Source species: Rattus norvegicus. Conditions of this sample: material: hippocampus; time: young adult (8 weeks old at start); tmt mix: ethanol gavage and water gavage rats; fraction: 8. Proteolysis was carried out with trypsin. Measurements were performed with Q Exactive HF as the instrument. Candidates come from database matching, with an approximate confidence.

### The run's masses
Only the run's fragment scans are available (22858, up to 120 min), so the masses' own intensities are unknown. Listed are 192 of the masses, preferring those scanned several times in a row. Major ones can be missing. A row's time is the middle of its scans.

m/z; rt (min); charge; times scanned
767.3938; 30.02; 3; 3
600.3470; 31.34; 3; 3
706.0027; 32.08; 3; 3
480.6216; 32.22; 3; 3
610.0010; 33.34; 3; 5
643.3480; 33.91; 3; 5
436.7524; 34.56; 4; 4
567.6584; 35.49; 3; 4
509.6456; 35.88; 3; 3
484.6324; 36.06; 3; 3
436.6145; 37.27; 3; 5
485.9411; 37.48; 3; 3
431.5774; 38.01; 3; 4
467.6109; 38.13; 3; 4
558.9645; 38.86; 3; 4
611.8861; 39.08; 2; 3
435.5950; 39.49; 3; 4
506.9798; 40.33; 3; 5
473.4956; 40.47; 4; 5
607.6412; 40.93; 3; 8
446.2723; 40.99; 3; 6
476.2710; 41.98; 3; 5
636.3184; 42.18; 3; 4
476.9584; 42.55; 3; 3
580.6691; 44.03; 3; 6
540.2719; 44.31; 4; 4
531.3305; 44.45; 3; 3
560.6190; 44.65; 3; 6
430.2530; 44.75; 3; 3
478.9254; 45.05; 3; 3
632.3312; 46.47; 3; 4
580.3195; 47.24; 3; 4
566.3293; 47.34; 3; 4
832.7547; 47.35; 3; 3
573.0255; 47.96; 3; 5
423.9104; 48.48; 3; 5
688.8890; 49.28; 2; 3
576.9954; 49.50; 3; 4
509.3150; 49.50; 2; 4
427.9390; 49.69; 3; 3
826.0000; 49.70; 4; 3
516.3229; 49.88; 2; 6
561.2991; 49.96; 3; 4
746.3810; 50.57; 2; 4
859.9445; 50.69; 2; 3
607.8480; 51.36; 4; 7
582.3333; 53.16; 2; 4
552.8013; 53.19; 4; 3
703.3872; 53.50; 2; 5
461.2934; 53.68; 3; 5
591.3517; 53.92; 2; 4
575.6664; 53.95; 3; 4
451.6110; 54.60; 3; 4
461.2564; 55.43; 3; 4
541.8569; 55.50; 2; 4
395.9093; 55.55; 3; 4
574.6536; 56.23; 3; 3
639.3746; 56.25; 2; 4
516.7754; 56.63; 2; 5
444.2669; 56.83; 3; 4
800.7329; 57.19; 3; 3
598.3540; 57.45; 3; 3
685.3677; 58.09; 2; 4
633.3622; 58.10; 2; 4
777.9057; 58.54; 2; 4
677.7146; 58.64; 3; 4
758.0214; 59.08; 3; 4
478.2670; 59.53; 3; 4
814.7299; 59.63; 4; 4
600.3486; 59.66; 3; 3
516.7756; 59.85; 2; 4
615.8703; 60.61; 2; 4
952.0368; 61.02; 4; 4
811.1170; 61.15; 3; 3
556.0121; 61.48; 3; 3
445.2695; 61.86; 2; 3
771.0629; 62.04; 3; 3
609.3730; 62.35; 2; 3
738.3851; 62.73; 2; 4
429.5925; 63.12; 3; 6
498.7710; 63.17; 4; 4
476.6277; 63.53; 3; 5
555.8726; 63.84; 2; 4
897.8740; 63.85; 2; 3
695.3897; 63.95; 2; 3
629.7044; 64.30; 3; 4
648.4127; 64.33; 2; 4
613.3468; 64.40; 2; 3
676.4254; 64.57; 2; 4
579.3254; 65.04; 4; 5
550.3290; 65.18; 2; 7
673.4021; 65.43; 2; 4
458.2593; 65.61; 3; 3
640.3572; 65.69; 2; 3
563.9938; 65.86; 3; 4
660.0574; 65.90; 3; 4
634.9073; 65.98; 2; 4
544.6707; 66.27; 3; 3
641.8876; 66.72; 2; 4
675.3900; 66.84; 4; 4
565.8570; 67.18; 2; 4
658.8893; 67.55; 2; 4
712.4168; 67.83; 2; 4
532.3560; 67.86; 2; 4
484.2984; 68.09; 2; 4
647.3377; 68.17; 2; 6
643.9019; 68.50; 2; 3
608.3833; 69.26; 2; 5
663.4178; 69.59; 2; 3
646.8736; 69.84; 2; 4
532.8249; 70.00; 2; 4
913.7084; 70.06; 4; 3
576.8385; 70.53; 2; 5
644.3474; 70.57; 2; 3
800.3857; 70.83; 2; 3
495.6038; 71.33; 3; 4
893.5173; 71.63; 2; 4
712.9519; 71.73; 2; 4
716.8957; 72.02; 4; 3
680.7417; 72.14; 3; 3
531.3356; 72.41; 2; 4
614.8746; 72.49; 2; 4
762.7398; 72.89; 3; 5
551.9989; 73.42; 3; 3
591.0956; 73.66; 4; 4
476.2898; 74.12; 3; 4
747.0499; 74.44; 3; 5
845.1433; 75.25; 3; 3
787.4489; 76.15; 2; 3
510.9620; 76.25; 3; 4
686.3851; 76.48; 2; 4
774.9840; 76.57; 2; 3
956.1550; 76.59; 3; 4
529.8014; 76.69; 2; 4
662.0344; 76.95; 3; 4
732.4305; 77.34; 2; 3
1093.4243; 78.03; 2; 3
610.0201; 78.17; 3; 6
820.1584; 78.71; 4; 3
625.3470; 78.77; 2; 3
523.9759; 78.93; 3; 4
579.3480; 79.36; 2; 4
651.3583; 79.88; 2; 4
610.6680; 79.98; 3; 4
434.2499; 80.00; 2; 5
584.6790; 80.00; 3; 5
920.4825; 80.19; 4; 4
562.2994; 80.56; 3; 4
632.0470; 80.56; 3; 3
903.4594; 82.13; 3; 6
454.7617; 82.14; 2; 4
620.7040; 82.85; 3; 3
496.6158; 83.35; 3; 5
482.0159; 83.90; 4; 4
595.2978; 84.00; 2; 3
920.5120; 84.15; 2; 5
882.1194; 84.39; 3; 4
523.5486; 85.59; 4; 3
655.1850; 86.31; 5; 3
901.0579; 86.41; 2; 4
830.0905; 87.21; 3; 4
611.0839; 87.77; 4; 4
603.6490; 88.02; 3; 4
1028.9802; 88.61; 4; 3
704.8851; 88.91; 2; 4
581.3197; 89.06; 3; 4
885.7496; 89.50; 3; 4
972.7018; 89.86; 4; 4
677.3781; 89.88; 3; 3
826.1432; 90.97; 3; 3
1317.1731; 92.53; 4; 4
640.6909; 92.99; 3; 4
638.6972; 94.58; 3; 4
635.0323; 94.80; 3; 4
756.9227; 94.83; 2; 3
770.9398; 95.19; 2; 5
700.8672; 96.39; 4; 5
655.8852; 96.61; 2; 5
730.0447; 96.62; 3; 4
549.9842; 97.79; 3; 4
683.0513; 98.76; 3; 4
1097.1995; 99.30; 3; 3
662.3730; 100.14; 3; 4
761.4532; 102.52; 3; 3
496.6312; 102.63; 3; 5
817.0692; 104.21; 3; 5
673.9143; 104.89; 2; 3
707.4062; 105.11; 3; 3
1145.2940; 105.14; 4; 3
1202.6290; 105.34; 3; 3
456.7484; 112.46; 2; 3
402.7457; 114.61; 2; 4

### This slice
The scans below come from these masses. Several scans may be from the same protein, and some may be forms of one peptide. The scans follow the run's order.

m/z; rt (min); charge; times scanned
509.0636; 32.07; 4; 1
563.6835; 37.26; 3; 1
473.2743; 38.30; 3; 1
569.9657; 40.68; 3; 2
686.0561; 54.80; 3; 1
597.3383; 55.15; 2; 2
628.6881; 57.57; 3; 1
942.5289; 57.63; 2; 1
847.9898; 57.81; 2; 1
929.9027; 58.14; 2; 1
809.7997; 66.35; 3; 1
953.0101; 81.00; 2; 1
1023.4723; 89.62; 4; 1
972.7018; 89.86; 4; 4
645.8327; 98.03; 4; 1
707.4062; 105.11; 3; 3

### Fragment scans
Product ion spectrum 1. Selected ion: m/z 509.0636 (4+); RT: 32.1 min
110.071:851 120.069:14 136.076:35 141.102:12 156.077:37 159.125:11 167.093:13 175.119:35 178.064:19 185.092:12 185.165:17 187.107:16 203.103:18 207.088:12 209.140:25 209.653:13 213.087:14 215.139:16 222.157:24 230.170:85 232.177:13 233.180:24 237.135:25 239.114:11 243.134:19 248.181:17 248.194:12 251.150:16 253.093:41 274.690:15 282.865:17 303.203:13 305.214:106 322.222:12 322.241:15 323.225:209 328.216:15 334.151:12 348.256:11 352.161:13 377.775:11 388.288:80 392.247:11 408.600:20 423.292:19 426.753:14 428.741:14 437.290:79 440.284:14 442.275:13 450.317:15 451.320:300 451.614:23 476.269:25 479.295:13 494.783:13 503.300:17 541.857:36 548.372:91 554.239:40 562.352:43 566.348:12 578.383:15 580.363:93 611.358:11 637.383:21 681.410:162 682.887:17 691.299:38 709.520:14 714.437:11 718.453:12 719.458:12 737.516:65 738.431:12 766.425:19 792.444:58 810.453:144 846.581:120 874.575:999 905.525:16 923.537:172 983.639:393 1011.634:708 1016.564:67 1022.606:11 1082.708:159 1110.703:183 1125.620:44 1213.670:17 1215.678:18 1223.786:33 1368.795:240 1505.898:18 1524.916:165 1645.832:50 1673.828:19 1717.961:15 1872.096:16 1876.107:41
Peak annotations: b2+ (874.575), imm(H) (110.071), b3+ (1011.634), a3+ (983.639), y1+ (451.320), b4+ (1110.703), y5+ (923.537), y3+ (681.410), a4+ (1082.708), y4+ (810.453), a2+ (846.581), cleaved tag (305.214), y2+ (580.363), b1+ (737.516), y4-H2O+ (792.444), y2-H2O+ (562.352), b5+ (1223.786), internal-HV-CO (209.140), internal-HV (237.135), b6+++ (451.614), b5+++ (408.600), internal-LE (243.134), y5-H2O+ (905.525), internal-LE-CO (215.139), a1+ (709.520), y6+ (1022.606)
Best candidate: [TMTpro]-K[TMTpro]HHVLETEK[TMTpro] - 0.99
From: Inositol hexakisphosphate kinase 2 (Ip6k2, Q9R0U1)

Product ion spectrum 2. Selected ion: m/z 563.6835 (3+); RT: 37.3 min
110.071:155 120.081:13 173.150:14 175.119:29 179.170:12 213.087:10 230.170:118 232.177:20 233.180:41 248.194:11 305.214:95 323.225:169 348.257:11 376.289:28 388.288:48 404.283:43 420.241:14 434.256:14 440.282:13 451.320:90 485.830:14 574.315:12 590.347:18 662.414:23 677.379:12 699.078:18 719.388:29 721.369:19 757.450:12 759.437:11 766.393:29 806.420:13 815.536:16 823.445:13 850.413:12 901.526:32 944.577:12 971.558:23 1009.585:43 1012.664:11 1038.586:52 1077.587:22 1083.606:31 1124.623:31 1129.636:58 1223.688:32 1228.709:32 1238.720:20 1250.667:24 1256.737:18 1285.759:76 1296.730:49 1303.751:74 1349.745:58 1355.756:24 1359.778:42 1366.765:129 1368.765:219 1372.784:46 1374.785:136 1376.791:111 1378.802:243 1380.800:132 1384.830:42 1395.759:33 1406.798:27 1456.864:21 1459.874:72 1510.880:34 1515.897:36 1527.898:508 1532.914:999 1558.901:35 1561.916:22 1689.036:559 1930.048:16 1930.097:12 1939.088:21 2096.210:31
Peak annotations: precursor+ (1689.036), cleaved tag (305.214), y1+ (451.320), y6+ (1285.759), b1+ (404.283), b4+ (719.388), a1+ (376.289), b6+ (1238.720), b3+ (590.347), y3++ (485.830), b5+ (806.420)
Best candidate: [TMTpro]-VGEESK[TMTpro]K[TMTpro] - 0.90
From: Phosphatidylinositol 5-phosphate 4-kinase type-2 beta (Pip4k2b, O88377)

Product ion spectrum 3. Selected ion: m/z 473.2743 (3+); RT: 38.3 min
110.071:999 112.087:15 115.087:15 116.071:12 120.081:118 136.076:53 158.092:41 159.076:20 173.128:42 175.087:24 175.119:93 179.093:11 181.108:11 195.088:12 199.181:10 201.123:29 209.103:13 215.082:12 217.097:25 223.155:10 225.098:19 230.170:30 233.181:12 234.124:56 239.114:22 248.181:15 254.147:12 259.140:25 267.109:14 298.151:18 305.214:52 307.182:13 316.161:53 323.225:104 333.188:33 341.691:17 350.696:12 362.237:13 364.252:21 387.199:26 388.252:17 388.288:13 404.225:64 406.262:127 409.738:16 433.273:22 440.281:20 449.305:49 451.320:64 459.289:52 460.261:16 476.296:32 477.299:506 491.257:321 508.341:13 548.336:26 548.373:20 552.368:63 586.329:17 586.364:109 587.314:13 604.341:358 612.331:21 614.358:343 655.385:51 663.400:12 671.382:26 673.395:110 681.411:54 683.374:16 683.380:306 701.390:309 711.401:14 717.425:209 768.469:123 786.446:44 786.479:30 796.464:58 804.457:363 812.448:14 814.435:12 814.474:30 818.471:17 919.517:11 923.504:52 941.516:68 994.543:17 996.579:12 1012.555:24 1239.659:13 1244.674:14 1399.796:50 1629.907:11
Peak annotations: imm(H) (110.071), b2+ (477.299), y8+ (804.457), y6+ (604.341), b3+ (614.358), y5+ (491.257), b4+ (701.390), b4-H2O+ (683.380), y7+ (717.425), b1+ (406.262), a4+ (673.395), a3+ (586.364), y1+ (175.119), y9+ (941.516), y4+ (404.225), b5-H2O+ (796.464), y3-NH3+ (316.161), cleaved tag (305.214), b2-H2O+ (459.289), y9-H2O+ (923.504), a2+ (449.305), y8-H2O+ (786.446), internal-SL-CO (173.128), y1-NH3+ (158.092), y3+ (333.188), b5+ (814.474), a5+ (786.479), internal-SL (201.123), y4-NH3+ (387.199), y2-NH3+ (259.140), y10+ (1012.555), internal-SA (159.076), internal-HS (225.098), y10-H2O+ (994.543), y6-H2O+ (586.329), imm(R-NH3) (112.087), y6-NH3+ (587.314), internal-AH (209.103), b7-H2O+ (996.579), internal-AH-CO (181.108)
Best candidate: [TMTpro]-TAHSLLSAGTR - 0.99
From: Trafficking protein particle complex subunit 10 (Trappc10, F1MAQ4)

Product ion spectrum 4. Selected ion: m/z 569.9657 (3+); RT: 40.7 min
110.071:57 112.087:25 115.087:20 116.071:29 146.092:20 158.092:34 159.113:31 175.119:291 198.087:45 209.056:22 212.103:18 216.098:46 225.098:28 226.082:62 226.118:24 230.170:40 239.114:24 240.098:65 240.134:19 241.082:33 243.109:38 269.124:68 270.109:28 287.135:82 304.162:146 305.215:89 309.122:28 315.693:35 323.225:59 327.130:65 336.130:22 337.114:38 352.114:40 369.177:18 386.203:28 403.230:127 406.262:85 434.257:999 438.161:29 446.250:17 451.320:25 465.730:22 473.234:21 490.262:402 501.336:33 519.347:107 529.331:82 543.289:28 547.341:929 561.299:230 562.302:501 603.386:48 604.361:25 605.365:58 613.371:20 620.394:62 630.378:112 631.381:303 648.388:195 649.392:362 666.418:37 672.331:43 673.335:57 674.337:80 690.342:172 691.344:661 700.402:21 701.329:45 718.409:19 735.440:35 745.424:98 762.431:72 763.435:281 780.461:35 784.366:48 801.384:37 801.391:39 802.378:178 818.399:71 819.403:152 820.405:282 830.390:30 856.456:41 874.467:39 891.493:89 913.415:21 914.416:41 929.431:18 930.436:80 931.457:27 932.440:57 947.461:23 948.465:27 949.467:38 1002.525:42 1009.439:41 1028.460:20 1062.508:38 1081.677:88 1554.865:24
Peak annotations: b1+ (434.257), b2+ (547.341), y4+ (490.262), y1+ (175.119), y5+ (561.299), b3+ (648.388), y6+ (690.342), y2+ (304.162), y3+ (403.230), b3-H2O+ (630.378), a2+ (519.347), cleaved tag (305.215), a1+ (406.262), y2-NH3+ (287.135), b2-H2O+ (529.331), b4+ (762.431), y7+ (818.399), a3+ (620.394), internal-TN (216.098), internal-TN-H2O (198.087), y6-H2O+ (672.331), internal-NQ (243.109), y1-NH3+ (158.092), y5-H2O+ (543.289), y3-NH3+ (386.203), imm(R-NH3) (112.087), y4-NH3+ (473.234), y8-NH3+ (929.431)
Best candidate: [TMTpro]-ELTNQQEASVER - 0.99
From: Dynactin subunit 1 (Dctn1, P28023)

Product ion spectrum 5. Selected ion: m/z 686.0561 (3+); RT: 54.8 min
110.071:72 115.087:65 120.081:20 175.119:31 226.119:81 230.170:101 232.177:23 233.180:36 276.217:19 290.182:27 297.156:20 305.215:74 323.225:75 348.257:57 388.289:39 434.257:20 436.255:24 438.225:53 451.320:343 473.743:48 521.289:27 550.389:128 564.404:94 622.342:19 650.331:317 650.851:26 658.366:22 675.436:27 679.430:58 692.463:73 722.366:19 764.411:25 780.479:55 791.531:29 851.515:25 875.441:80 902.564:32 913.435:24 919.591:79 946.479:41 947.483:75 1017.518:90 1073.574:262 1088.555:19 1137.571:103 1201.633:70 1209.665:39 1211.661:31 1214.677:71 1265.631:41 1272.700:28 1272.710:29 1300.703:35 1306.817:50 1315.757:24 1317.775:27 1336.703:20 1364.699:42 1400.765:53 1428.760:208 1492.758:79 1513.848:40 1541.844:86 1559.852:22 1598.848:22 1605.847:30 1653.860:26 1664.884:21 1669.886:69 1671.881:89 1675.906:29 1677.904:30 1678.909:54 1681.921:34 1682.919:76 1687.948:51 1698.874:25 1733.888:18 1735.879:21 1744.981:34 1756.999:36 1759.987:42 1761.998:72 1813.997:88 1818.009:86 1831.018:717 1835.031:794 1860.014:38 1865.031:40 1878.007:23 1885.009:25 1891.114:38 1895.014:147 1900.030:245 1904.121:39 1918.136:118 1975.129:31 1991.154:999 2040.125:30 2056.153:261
Peak annotations: y1+ (451.320), b7-CH4SO+ (1073.574), precursor+ (2056.153), b10-CH4SO+ (1428.760), b7+ (1137.571), y2+ (564.404), b11-CH4SO+ (1541.844), b10+ (1492.758), y5+ (919.591), cleaved tag (305.215), y3+ (692.463), b8-CH4SO+ (1201.633), b9+ (1364.699), b8+ (1265.631), b9-CH4SO+ (1300.703), y5-NH3+ (902.564), b11+ (1605.847), y4+ (791.531), y3-NH3+ (675.436), y9+ (1317.775), b1+ (436.255), a9+ (1336.703), b3-NH3+ (722.366)
Best candidate: [TMTpro]-MM[Oxidation]RPVSDQVQIK[TMTpro] - 0.85
From: PAT complex subunit CCDC47 (Ccdc47, Q5U2X6)
Apparently also in the isolation window: [TMTpro]-ESEPQAAADATEVK[TMTpro], charge 3, m/z 685.37; its peaks: b2+ (521.289), y2+ (550.389), b3+ (650.331), y3+ (679.430), y4+ (780.479), y5+ (851.515), b5+ (875.441), b6+ (946.479), b7+ (1017.518), b8+ (1088.555)

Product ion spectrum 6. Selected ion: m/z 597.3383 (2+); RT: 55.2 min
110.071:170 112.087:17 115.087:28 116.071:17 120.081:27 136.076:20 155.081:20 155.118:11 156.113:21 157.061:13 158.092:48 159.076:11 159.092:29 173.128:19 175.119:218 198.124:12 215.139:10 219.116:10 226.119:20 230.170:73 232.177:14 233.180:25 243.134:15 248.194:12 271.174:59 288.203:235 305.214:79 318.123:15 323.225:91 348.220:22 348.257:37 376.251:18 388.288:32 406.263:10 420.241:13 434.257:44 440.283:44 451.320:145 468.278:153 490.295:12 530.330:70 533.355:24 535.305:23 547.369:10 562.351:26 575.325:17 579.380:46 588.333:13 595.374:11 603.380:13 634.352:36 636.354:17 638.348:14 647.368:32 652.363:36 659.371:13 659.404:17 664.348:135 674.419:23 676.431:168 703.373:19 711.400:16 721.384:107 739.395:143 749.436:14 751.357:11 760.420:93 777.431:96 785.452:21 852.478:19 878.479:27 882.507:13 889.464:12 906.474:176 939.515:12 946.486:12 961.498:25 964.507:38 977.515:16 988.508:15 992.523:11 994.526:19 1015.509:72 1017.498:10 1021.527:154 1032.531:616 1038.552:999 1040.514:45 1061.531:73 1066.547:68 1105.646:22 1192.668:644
Peak annotations: y2+ (288.203), y1+ (175.119), b5+ (906.474), b3+ (664.348), b4+ (777.431), y6+ (760.420), cleaved tag (305.214), y4+ (530.330), y2-NH3+ (271.174), y1-NH3+ (158.092), b1+ (434.257), a5+ (878.479), b2+ (535.305), a3+ (636.354), imm(R-NH3) (112.087), a4+ (749.436), y5+ (659.371), precursor-H2O++ (588.333), a1+ (406.263)
Best candidate: [TMTpro]-ETELELR - 0.98
From: Dynactin subunit 1 (Dctn1, P28023)

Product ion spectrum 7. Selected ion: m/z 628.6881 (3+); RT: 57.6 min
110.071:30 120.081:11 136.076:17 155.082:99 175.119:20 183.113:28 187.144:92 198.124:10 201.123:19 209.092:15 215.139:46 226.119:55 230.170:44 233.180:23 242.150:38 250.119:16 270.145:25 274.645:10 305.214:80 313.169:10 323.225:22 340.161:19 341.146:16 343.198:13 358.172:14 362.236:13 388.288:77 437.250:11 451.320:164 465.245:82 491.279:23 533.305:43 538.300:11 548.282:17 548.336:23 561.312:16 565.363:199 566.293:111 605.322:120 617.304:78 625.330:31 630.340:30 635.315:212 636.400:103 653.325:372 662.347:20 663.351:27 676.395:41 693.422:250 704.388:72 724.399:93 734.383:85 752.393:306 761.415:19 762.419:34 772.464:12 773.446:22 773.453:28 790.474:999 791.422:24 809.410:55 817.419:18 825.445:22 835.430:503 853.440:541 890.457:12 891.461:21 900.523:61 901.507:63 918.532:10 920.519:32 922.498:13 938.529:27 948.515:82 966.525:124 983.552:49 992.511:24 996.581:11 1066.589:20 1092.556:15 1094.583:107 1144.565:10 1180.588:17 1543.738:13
Peak annotations: y5+ (790.474), b5+ (853.440), b5-H2O+ (835.430), b3+ (653.325), b4+ (752.393), y4+ (693.422), b3-H2O+ (635.315), y2+ (565.363), y1+ (451.320), b6+ (966.525), b2+ (566.293), b7+ (1094.583), y3+ (636.400), internal-PG (155.082), a4+ (724.399), internal-TL-CO (187.144), b4-H2O+ (734.383), b1+ (465.245), b6-H2O+ (948.515), cleaved tag (305.214), y6-NH3+ (901.507), internal-QP (226.119), internal-TL (215.139), y4-NH3+ (676.395), internal-LQ (242.150), a3+ (625.330), internal-VT-H2O (183.113), a6+ (938.529), y2-NH3+ (548.336), a5+ (825.445), y5-NH3+ (773.446), a7+ (1066.589), internal-PGAN (340.161), internal-VT (201.123), b2-H2O+ (548.282), internal-TLQ (343.198), a2+ (538.300), a1+ (437.250), internal-QP-CO (198.124), y6+ (918.532)
Best candidate: [TMTpro]-C[Carbamidomethyl]TSVTLQPGANK[TMTpro] - 0.99
From: Trafficking protein particle complex subunit 10 (Trappc10, F1MAQ4)

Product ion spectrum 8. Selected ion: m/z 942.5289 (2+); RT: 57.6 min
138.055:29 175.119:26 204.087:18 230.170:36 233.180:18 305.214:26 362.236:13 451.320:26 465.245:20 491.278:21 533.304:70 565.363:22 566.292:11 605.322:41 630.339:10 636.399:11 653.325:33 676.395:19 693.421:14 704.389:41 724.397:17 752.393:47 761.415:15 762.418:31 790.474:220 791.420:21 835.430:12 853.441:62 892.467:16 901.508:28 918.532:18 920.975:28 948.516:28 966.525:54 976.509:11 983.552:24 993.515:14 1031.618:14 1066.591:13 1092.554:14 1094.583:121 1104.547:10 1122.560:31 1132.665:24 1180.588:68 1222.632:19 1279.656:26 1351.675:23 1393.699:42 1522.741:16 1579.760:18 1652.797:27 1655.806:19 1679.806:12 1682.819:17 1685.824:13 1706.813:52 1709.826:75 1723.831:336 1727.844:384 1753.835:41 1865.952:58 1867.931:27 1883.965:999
The same neutral mass as scan 7, in a different charge state and at about the same time. The peaks in common include scan 7's b6+, b7+, y1+, y2+, y3+, y4+, y5+ and y6+.
Peak annotations: y5+ (790.474), b7+ (1094.583), b5+ (853.441), b6+ (966.525), b4+ (752.393), b3+ (653.325), b6-H2O+ (948.516), y6-NH3+ (901.508), y1+ (451.320), cleaved tag (305.214), y8+ (1132.665), y2+ (565.363), b1+ (465.245), y4-NH3+ (676.395), y6+ (918.532), a4+ (724.397), y7+ (1031.618), y4+ (693.421), a7+ (1066.591), b5-H2O+ (835.430), b2+ (566.292), y3+ (636.399)
Best candidate: [TMTpro]-C[Carbamidomethyl]TSVTLQPGANK[TMTpro] - 0.99
From: Trafficking protein particle complex subunit 10 (Trappc10, F1MAQ4)
Apparently also in the isolation window: [TMTpro]-GENVSTTEVEGTLSR, charge 2, m/z 941.99; its peaks: y1+ (175.119), b2+ (491.278), y5+ (533.304), b3+ (605.322), b4+ (704.389), y7+ (761.415), b5+ (791.420), b6+ (892.467), b7+ (993.515), y10+ (1092.554), b8+ (1122.560)

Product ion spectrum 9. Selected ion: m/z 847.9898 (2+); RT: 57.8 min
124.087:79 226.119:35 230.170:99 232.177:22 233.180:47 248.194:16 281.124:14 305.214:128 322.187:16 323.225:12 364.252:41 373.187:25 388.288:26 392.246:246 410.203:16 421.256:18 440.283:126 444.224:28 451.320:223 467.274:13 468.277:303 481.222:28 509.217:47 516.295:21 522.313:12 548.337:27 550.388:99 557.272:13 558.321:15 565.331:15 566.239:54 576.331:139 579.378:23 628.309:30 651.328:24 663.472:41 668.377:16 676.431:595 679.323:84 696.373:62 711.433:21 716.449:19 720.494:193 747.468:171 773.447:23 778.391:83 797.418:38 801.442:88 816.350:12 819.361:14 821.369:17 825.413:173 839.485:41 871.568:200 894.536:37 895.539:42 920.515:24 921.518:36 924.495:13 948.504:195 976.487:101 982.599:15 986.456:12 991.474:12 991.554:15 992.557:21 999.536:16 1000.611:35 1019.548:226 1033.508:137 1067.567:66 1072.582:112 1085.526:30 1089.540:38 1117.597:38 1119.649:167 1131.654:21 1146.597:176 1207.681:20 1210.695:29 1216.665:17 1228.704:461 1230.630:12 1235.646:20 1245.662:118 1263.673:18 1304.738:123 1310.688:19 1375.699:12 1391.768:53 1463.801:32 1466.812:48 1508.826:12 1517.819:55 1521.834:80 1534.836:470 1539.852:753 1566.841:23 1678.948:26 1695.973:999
Peak annotations: y3+ (676.431), b1+ (392.246), b7+ (1019.548), y1+ (451.320), b6+ (948.504), y4+ (747.468), y7+ (1119.649), b3+ (576.331), cleaved tag (305.214), b5+ (801.442), a1+ (364.252), y5+ (894.536), internal-PSPQFA (628.309), internal-PQFA (444.224), a3+ (548.337), internal-PQF (373.187), a6+ (920.515), y2+ (579.378), a5+ (773.447), internal-PSPQ (410.203), a7+ (991.554), b3-H2O+ (558.321), internal-PSPQF (557.272)
Best candidate: [TMTpro]-SPSPQFAPQK[TMTpro] - 0.99
From: Protein Shroom2 (Shroom2, Q7TP36)

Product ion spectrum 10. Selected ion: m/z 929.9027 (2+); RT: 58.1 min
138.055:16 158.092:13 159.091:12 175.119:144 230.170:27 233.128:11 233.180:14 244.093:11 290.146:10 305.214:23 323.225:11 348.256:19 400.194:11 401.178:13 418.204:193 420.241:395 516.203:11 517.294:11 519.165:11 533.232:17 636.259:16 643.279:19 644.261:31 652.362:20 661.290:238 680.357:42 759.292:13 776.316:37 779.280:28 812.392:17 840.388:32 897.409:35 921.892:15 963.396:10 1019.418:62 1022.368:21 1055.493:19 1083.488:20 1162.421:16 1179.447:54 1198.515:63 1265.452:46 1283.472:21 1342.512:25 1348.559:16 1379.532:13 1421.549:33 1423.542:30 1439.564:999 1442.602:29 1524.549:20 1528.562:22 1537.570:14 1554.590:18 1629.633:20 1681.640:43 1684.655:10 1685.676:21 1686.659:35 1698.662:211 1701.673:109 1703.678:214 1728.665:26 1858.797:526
Peak annotations: y11+ (1439.564), precursor+ (1858.797), b1+ (420.241), y5+ (661.290), y3+ (418.204), y1+ (175.119), b7+ (1198.515), y8+ (1019.418), y9+ (1179.447), b3+ (680.357), y6+ (776.316), b5+ (897.409), y11-H2O+ (1421.549), b4+ (840.388), y5-NH3+ (644.261), internal-PYC[Carbamidomethyl]GWD (779.280), y10+ (1342.512), cleaved tag (305.214), a3+ (652.362), b6+ (1083.488), a6+ (1055.493), y5-H2O+ (643.279), a4+ (812.392), y4+ (533.232), y9-NH3+ (1162.421), y3-NH3+ (401.178), y1-NH3+ (158.092), y6-NH3+ (759.292), imm(W) (159.091), internal-DQ (244.093), internal-C[Carbamidomethyl]GWD (519.165), y3-H2O+ (400.194), y4-NH3+ (516.203), b2+ (517.294), y2+ (290.146)
Best candidate: [TMTpro]-DPYC[Carbamidomethyl]GWDQDQDR - 0.99
From: Semaphorin-7A (Sema7a, A6J4Y5)

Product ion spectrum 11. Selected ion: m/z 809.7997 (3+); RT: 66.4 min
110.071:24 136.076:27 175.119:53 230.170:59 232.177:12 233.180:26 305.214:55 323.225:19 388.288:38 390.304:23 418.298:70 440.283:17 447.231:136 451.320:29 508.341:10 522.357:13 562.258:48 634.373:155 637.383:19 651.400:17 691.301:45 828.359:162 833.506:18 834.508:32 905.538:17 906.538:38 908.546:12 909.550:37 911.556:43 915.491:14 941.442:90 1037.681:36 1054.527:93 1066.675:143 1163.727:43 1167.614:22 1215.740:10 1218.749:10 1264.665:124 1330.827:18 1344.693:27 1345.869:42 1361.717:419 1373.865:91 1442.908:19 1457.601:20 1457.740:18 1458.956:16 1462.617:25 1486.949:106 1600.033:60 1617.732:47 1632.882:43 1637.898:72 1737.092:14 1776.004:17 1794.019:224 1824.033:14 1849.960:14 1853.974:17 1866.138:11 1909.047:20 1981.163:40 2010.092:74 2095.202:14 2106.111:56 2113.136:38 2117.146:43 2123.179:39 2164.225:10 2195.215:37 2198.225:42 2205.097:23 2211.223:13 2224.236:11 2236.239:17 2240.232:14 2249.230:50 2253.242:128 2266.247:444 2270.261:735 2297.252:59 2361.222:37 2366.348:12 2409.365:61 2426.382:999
Peak annotations: y12+ (1361.717), y13+ (1794.019), y7+ (828.359), b3+ (634.373), b4+ (1066.675), y4+ (447.231), y11+ (1264.665), b8+ (1486.949), y9+ (1054.527), b7+ (1373.865), y8+ (941.442), y15+ (2010.092), b1+ (418.298), b9+ (1600.033), cleaved tag (305.214), y1+ (175.119), y5+ (562.258), y6+ (691.301), b5+ (1163.727), a7+ (1345.869), b12+ (1981.163), y12-NH3+ (1344.693), imm(H) (110.071), a1+ (390.304), y10+ (1167.614), y14+ (1909.047), b15-NH3+ (2236.239), y13-H2O+ (1776.004), a8+ (1458.956), b13+ (2095.202), b10+ (1737.092), b11+ (1866.138), b14-H2O+ (2164.225)
Best candidate: [TMTpro]-LTDK[TMTpro]PPLLIHEDNSAR - 0.99
From: Protein Shroom2 (Shroom2, Q7TP36)

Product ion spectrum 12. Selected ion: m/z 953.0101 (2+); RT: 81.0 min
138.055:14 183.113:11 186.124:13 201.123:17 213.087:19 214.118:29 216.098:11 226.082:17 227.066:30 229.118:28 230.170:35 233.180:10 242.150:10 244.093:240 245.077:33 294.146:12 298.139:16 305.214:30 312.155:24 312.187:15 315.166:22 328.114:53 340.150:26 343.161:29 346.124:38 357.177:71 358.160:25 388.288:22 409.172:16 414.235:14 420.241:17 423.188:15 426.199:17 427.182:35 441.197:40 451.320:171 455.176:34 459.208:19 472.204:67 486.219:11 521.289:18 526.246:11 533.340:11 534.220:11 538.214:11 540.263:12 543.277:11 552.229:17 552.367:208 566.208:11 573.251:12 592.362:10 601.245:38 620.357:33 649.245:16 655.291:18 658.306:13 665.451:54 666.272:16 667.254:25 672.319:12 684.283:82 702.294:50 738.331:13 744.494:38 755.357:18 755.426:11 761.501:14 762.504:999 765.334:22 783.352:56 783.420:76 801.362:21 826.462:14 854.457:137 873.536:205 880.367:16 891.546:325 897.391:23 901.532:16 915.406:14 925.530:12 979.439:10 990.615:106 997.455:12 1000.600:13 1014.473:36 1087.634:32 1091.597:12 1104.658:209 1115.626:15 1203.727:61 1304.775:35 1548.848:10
Peak annotations: y4+ (762.504), y5+ (891.546), b2+ (244.093), y7+ (1104.658), y2+ (552.367), y5-H2O+ (873.536), y1+ (451.320), y6+ (990.615), b6-H2O+ (684.283), b3+ (357.177), b4+ (472.204), y8+ (1203.727), b7-H2O+ (783.352), y3+ (665.451), internal-DET-H2O (328.114), b6+ (702.294), y4-H2O+ (744.494), internal-DET (346.124), b5+ (601.245), b9+ (1014.473), y9+ (1304.775), b4-NH3+ (455.176), internal-DE (245.077), y7-NH3+ (1087.634), cleaved tag (305.214), b2-NH3+ (227.066), internal-VN (214.118), internal-NVE (343.161), internal-LD (229.118), b3-NH3+ (340.150), internal-LDE (358.160), b8-H2O+ (897.391), internal-TVN (315.166), b7+ (801.362), internal-LDET (459.208), b2-H2O+ (226.082), internal-TV (201.123), b8+ (915.406), internal-TVNV (414.235), internal-VN-CO (186.124), a5+ (573.251), b9-NH3+ (997.455), internal-TV-H2O (183.113), a2+ (216.098), internal-QLDE (486.219), internal-QL (242.150), y11+ (1548.848)
Best candidate: DQLDETVNVEPLTK[TMTpro] - 0.99
From: Dynactin subunit 1 (Dctn1, P28023)

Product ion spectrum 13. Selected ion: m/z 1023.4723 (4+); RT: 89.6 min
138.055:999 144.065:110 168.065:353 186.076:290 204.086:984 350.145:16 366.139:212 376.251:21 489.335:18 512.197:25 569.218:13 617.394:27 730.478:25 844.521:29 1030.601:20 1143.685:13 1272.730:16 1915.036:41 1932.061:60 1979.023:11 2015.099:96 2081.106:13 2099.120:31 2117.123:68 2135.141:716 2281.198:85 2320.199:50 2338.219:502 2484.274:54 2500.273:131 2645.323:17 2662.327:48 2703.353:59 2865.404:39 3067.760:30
Peak annotations: HexNAc fragment oxonium (138.055), HexNAc oxonium (204.086), Y1+ (2135.141), Y2+ (2338.219), HexNAc-2H2O oxonium (168.065), HexNAc-H2O oxonium (186.076), HexHexNAc oxonium (366.139), Y3+ (2500.273), HexNAc fragment oxonium (144.065), Y1+Fuc+ (2281.198), Y0+ (1932.061), Y2+Fuc+ (2484.274), Y4+ (2662.327), b5+ (844.521), b3+ (617.394), HexHexNAcFuc oxonium (512.197), b4+ (730.478), b1+ (376.251), b6+ (1030.601), b2+ (489.335), b8+ (1272.730), b7+ (1143.685)
Best candidate: [TMTpro]-ALQLNWLENGNLSR, glycosylated (about 2159 Da of glycan, composition uncertain) - 0.90
From: Tyrosine-protein phosphatase non-receptor type substrate 1 (Sirpa, P97710)

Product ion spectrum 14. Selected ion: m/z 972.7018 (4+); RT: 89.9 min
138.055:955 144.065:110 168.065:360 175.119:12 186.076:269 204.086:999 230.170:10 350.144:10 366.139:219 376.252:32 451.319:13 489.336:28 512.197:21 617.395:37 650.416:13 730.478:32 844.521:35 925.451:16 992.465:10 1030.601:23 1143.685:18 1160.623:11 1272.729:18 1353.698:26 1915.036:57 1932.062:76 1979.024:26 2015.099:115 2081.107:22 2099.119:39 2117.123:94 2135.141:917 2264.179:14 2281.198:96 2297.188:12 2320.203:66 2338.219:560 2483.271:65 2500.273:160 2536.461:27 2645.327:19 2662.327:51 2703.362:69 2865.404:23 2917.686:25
Peak annotations: HexNAc oxonium (204.086), HexNAc fragment oxonium (138.055), Y1+ (2135.141), Y2+ (2338.219), HexNAc-2H2O oxonium (168.065), HexNAc-H2O oxonium (186.076), HexHexNAc oxonium (366.139), Y3+ (2500.273), HexNAc fragment oxonium (144.065), Y1+Fuc+ (2281.198), Y0+ (1932.062), Y4+ (2662.327), b3+ (617.395), b5+ (844.521), b4+ (730.478), b1+ (376.252), b2+ (489.336), b6+ (1030.601), HexHexNAcFuc oxonium (512.197), b8+ (1272.729), b7+ (1143.685), y1+ (175.119)
Best candidate: [TMTpro]-ALQLNWLENGNLSR carrying about 1956 Da of N-glycan of unsettled composition - 0.90
From: Tyrosine-protein phosphatase non-receptor type substrate 1 (Sirpa, P97710)

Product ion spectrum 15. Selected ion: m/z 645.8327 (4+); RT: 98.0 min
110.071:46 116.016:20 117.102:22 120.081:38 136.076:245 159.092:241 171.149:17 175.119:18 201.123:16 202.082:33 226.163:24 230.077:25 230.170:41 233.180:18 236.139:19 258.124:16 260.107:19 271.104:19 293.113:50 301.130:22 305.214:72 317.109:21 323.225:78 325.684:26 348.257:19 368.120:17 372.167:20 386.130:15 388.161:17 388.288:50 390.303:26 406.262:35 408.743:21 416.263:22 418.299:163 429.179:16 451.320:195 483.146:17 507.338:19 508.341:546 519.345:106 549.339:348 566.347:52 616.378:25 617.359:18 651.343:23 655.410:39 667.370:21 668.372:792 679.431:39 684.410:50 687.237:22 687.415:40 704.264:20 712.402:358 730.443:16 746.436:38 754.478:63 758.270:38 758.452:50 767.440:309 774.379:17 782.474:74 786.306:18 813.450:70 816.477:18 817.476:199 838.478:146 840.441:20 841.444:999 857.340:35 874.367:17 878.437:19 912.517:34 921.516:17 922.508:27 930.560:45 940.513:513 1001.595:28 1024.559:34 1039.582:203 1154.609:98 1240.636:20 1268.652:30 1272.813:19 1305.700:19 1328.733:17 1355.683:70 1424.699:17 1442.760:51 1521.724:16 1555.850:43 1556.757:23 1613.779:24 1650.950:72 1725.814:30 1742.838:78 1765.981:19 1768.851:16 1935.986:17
Peak annotations: b4+ (841.444), y3+ (668.372), y2+ (508.341), b5+ (940.513), b3+ (712.402), b2+ (549.339), y4+ (767.440), imm(Y) (136.076), imm(W) (159.092), b6+ (1039.582), y1+ (451.320), b1+ (418.299), y5+ (838.478), b7+ (1154.609), b12+ (1742.838), cleaved tag (305.214), b9+ (1355.683), a4+ (813.450), internal-YE (293.113), a3+ (684.410), a5+ (912.517), y6+ (1024.559), internal-NS (202.082), b8+ (1268.652), b12-NH3+ (1725.814), b5-H2O+ (922.508), a1+ (390.303), internal-DN (230.077), y1++ (226.163), b11+ (1556.757), y3-NH3+ (651.343), internal-NW (301.130), internal-DNS (317.109), internal-NWA (372.167), internal-VC[Carbamidomethyl] (260.107), b10-H2O+ (1424.699), internal-SNW (388.161), internal-WA (258.124)
Best candidate: [TMTpro]-LMYEVVDNSSNWAVC[Carbamidomethyl]GK[TMTpro] - 0.99
From: Trafficking protein particle complex subunit 10 (Trappc10, F1MAQ4)
Apparently also in the isolation window: [TMTpro]-VNLDALAQQLDK[TMTpro], charge 3, m/z 646.05; its peaks: y2+ (566.347), y3+ (679.431), b4+ (746.436), b5+ (817.476), b6+ (930.560), b7+ (1001.595)

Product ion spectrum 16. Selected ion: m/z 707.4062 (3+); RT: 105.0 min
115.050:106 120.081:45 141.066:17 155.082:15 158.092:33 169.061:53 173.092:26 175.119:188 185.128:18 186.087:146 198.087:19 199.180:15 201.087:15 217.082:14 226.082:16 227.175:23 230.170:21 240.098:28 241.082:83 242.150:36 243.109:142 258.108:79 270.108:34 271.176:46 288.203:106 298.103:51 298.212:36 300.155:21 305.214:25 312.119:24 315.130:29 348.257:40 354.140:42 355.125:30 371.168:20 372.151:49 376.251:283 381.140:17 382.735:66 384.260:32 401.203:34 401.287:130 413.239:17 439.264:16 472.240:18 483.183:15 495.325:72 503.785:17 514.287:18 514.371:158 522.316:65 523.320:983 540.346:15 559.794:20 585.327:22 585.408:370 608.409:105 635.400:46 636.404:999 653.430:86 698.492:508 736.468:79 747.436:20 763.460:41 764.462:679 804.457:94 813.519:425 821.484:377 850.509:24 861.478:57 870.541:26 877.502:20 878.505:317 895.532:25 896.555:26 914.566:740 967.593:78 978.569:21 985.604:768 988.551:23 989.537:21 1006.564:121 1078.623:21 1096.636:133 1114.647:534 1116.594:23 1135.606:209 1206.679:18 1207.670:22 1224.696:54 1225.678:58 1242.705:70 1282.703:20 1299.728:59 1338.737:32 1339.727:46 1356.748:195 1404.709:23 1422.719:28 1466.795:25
Peak annotations: b3+ (636.404), b2+ (523.320), y9+ (985.604), y8+ (914.566), b4+ (764.462), y10+ (1114.647), y6+ (698.492), y7+ (813.519), b5+ (821.484), y5+ (585.408), b6+ (878.505), b1+ (376.251), b8+ (1135.606), y13+ (1356.748), y1+ (175.119), y4+ (514.371), internal-QG (186.087), internal-QGG (243.109), y10-H2O+ (1096.636), y3+ (401.287), b7+ (1006.564), y2+ (288.203), internal-GG (115.050), a3+ (608.409), b5-NH3+ (804.457), internal-QE (258.108), a4+ (736.468), y9-H2O+ (967.593), a2+ (495.325), y11+ (1242.705), y12+ (1299.728), y11-NH3+ (1225.678), b6-NH3+ (861.478), y11-H2O+ (1224.696), internal-GGQE (372.151), y2-NH3+ (271.176), y13-NH3+ (1339.727), imm(F) (120.081), a1+ (348.257), internal-LQ (242.150), internal-IAL (298.212), internal-ATDI (401.203), y1-NH3+ (158.092), y13-H2O+ (1338.737), y3-NH3+ (384.260), internal-GQE (315.130), internal-QE-H2O (240.098), b11+ (1422.719), internal-AT (173.092), y8-H2O+ (896.555), cleaved tag (305.214), y14-H2O+ (1466.795), a6+ (850.509), b7-H2O+ (988.551), b11-H2O+ (1404.709), internal-LL (227.175), a7+ (978.569), b7-NH3+ (989.537), internal-DIA (300.155), y12-NH3+ (1282.703), internal-QGGQ (371.168), b4-NH3+ (747.436), internal-IA (185.128), internal-DIAL (413.239), internal-AT-H2O (155.082), internal-EA (201.087), internal-LL-CO (199.180), internal-TD (217.082)
Best candidate: [TMTpro]-AFLQGGQEATDIALLLR - 0.99
From: Dynactin subunit 1 (Dctn1, P28023)

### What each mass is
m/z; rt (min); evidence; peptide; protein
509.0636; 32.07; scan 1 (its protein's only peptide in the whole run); [TMTpro]-K[TMTpro]HHVLETEK[TMTpro]; Ip6k2 (rests on one peptide)
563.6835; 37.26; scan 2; [TMTpro]-VGEESK[TMTpro]K[TMTpro]; Pip4k2b
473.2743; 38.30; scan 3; [TMTpro]-TAHSLLSAGTR; Trappc10
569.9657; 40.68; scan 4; [TMTpro]-ELTNQQEASVER; Dctn1
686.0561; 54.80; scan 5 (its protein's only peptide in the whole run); [TMTpro]-MM[Oxidation]RPVSDQVQIK[TMTpro]; Ccdc47 (rests on one peptide)
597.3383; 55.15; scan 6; [TMTpro]-ETELELR; Dctn1
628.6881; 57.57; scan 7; [TMTpro]-C[Carbamidomethyl]TSVTLQPGANK[TMTpro]; Trappc10
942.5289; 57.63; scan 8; [TMTpro]-C[Carbamidomethyl]TSVTLQPGANK[TMTpro]; Trappc10
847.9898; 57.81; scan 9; [TMTpro]-SPSPQFAPQK[TMTpro]; Shroom2
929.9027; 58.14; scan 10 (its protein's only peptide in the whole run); [TMTpro]-DPYC[Carbamidomethyl]GWDQDQDR; Sema7a (rests on one peptide)
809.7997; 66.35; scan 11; [TMTpro]-LTDK[TMTpro]PPLLIHEDNSAR; Shroom2
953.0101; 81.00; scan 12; DQLDETVNVEPLTK[TMTpro]; Dctn1
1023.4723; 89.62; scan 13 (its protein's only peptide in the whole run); [TMTpro]-ALQLNWLENGNLSR with an N-glycan of about 2159 Da, composition not settled; Sirpa (rests on one peptide)
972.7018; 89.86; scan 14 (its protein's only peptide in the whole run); [TMTpro]-ALQLNWLENGNLSR plus an N-glycan near 1956 Da; its composition is open; Sirpa (rests on one peptide)
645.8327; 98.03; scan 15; [TMTpro]-LMYEVVDNSSNWAVC[Carbamidomethyl]GK[TMTpro]; Trappc10
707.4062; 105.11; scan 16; [TMTpro]-AFLQGGQEATDIALLLR; Dctn1

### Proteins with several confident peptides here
- Scans 3, 7, 8 and 15: 3 peptides of Trafficking protein particle complex subunit 10 (Trappc10, F1MAQ4). These scans cover residues 729-740, 947-957 and 1112-1128 of its 1259 residues.
- Scans 4, 6, 12 and 16: 4 peptides of Dynactin subunit 1 (Dctn1, P28023). These scans cover residues 479-485, 532-543, 708-721 and 768-784 of its 1280 residues.
- Scans 9 and 11: 2 peptides of Protein Shroom2 (Shroom2, Q7TP36). These scans cover residues 918-943 of its 1423 residues.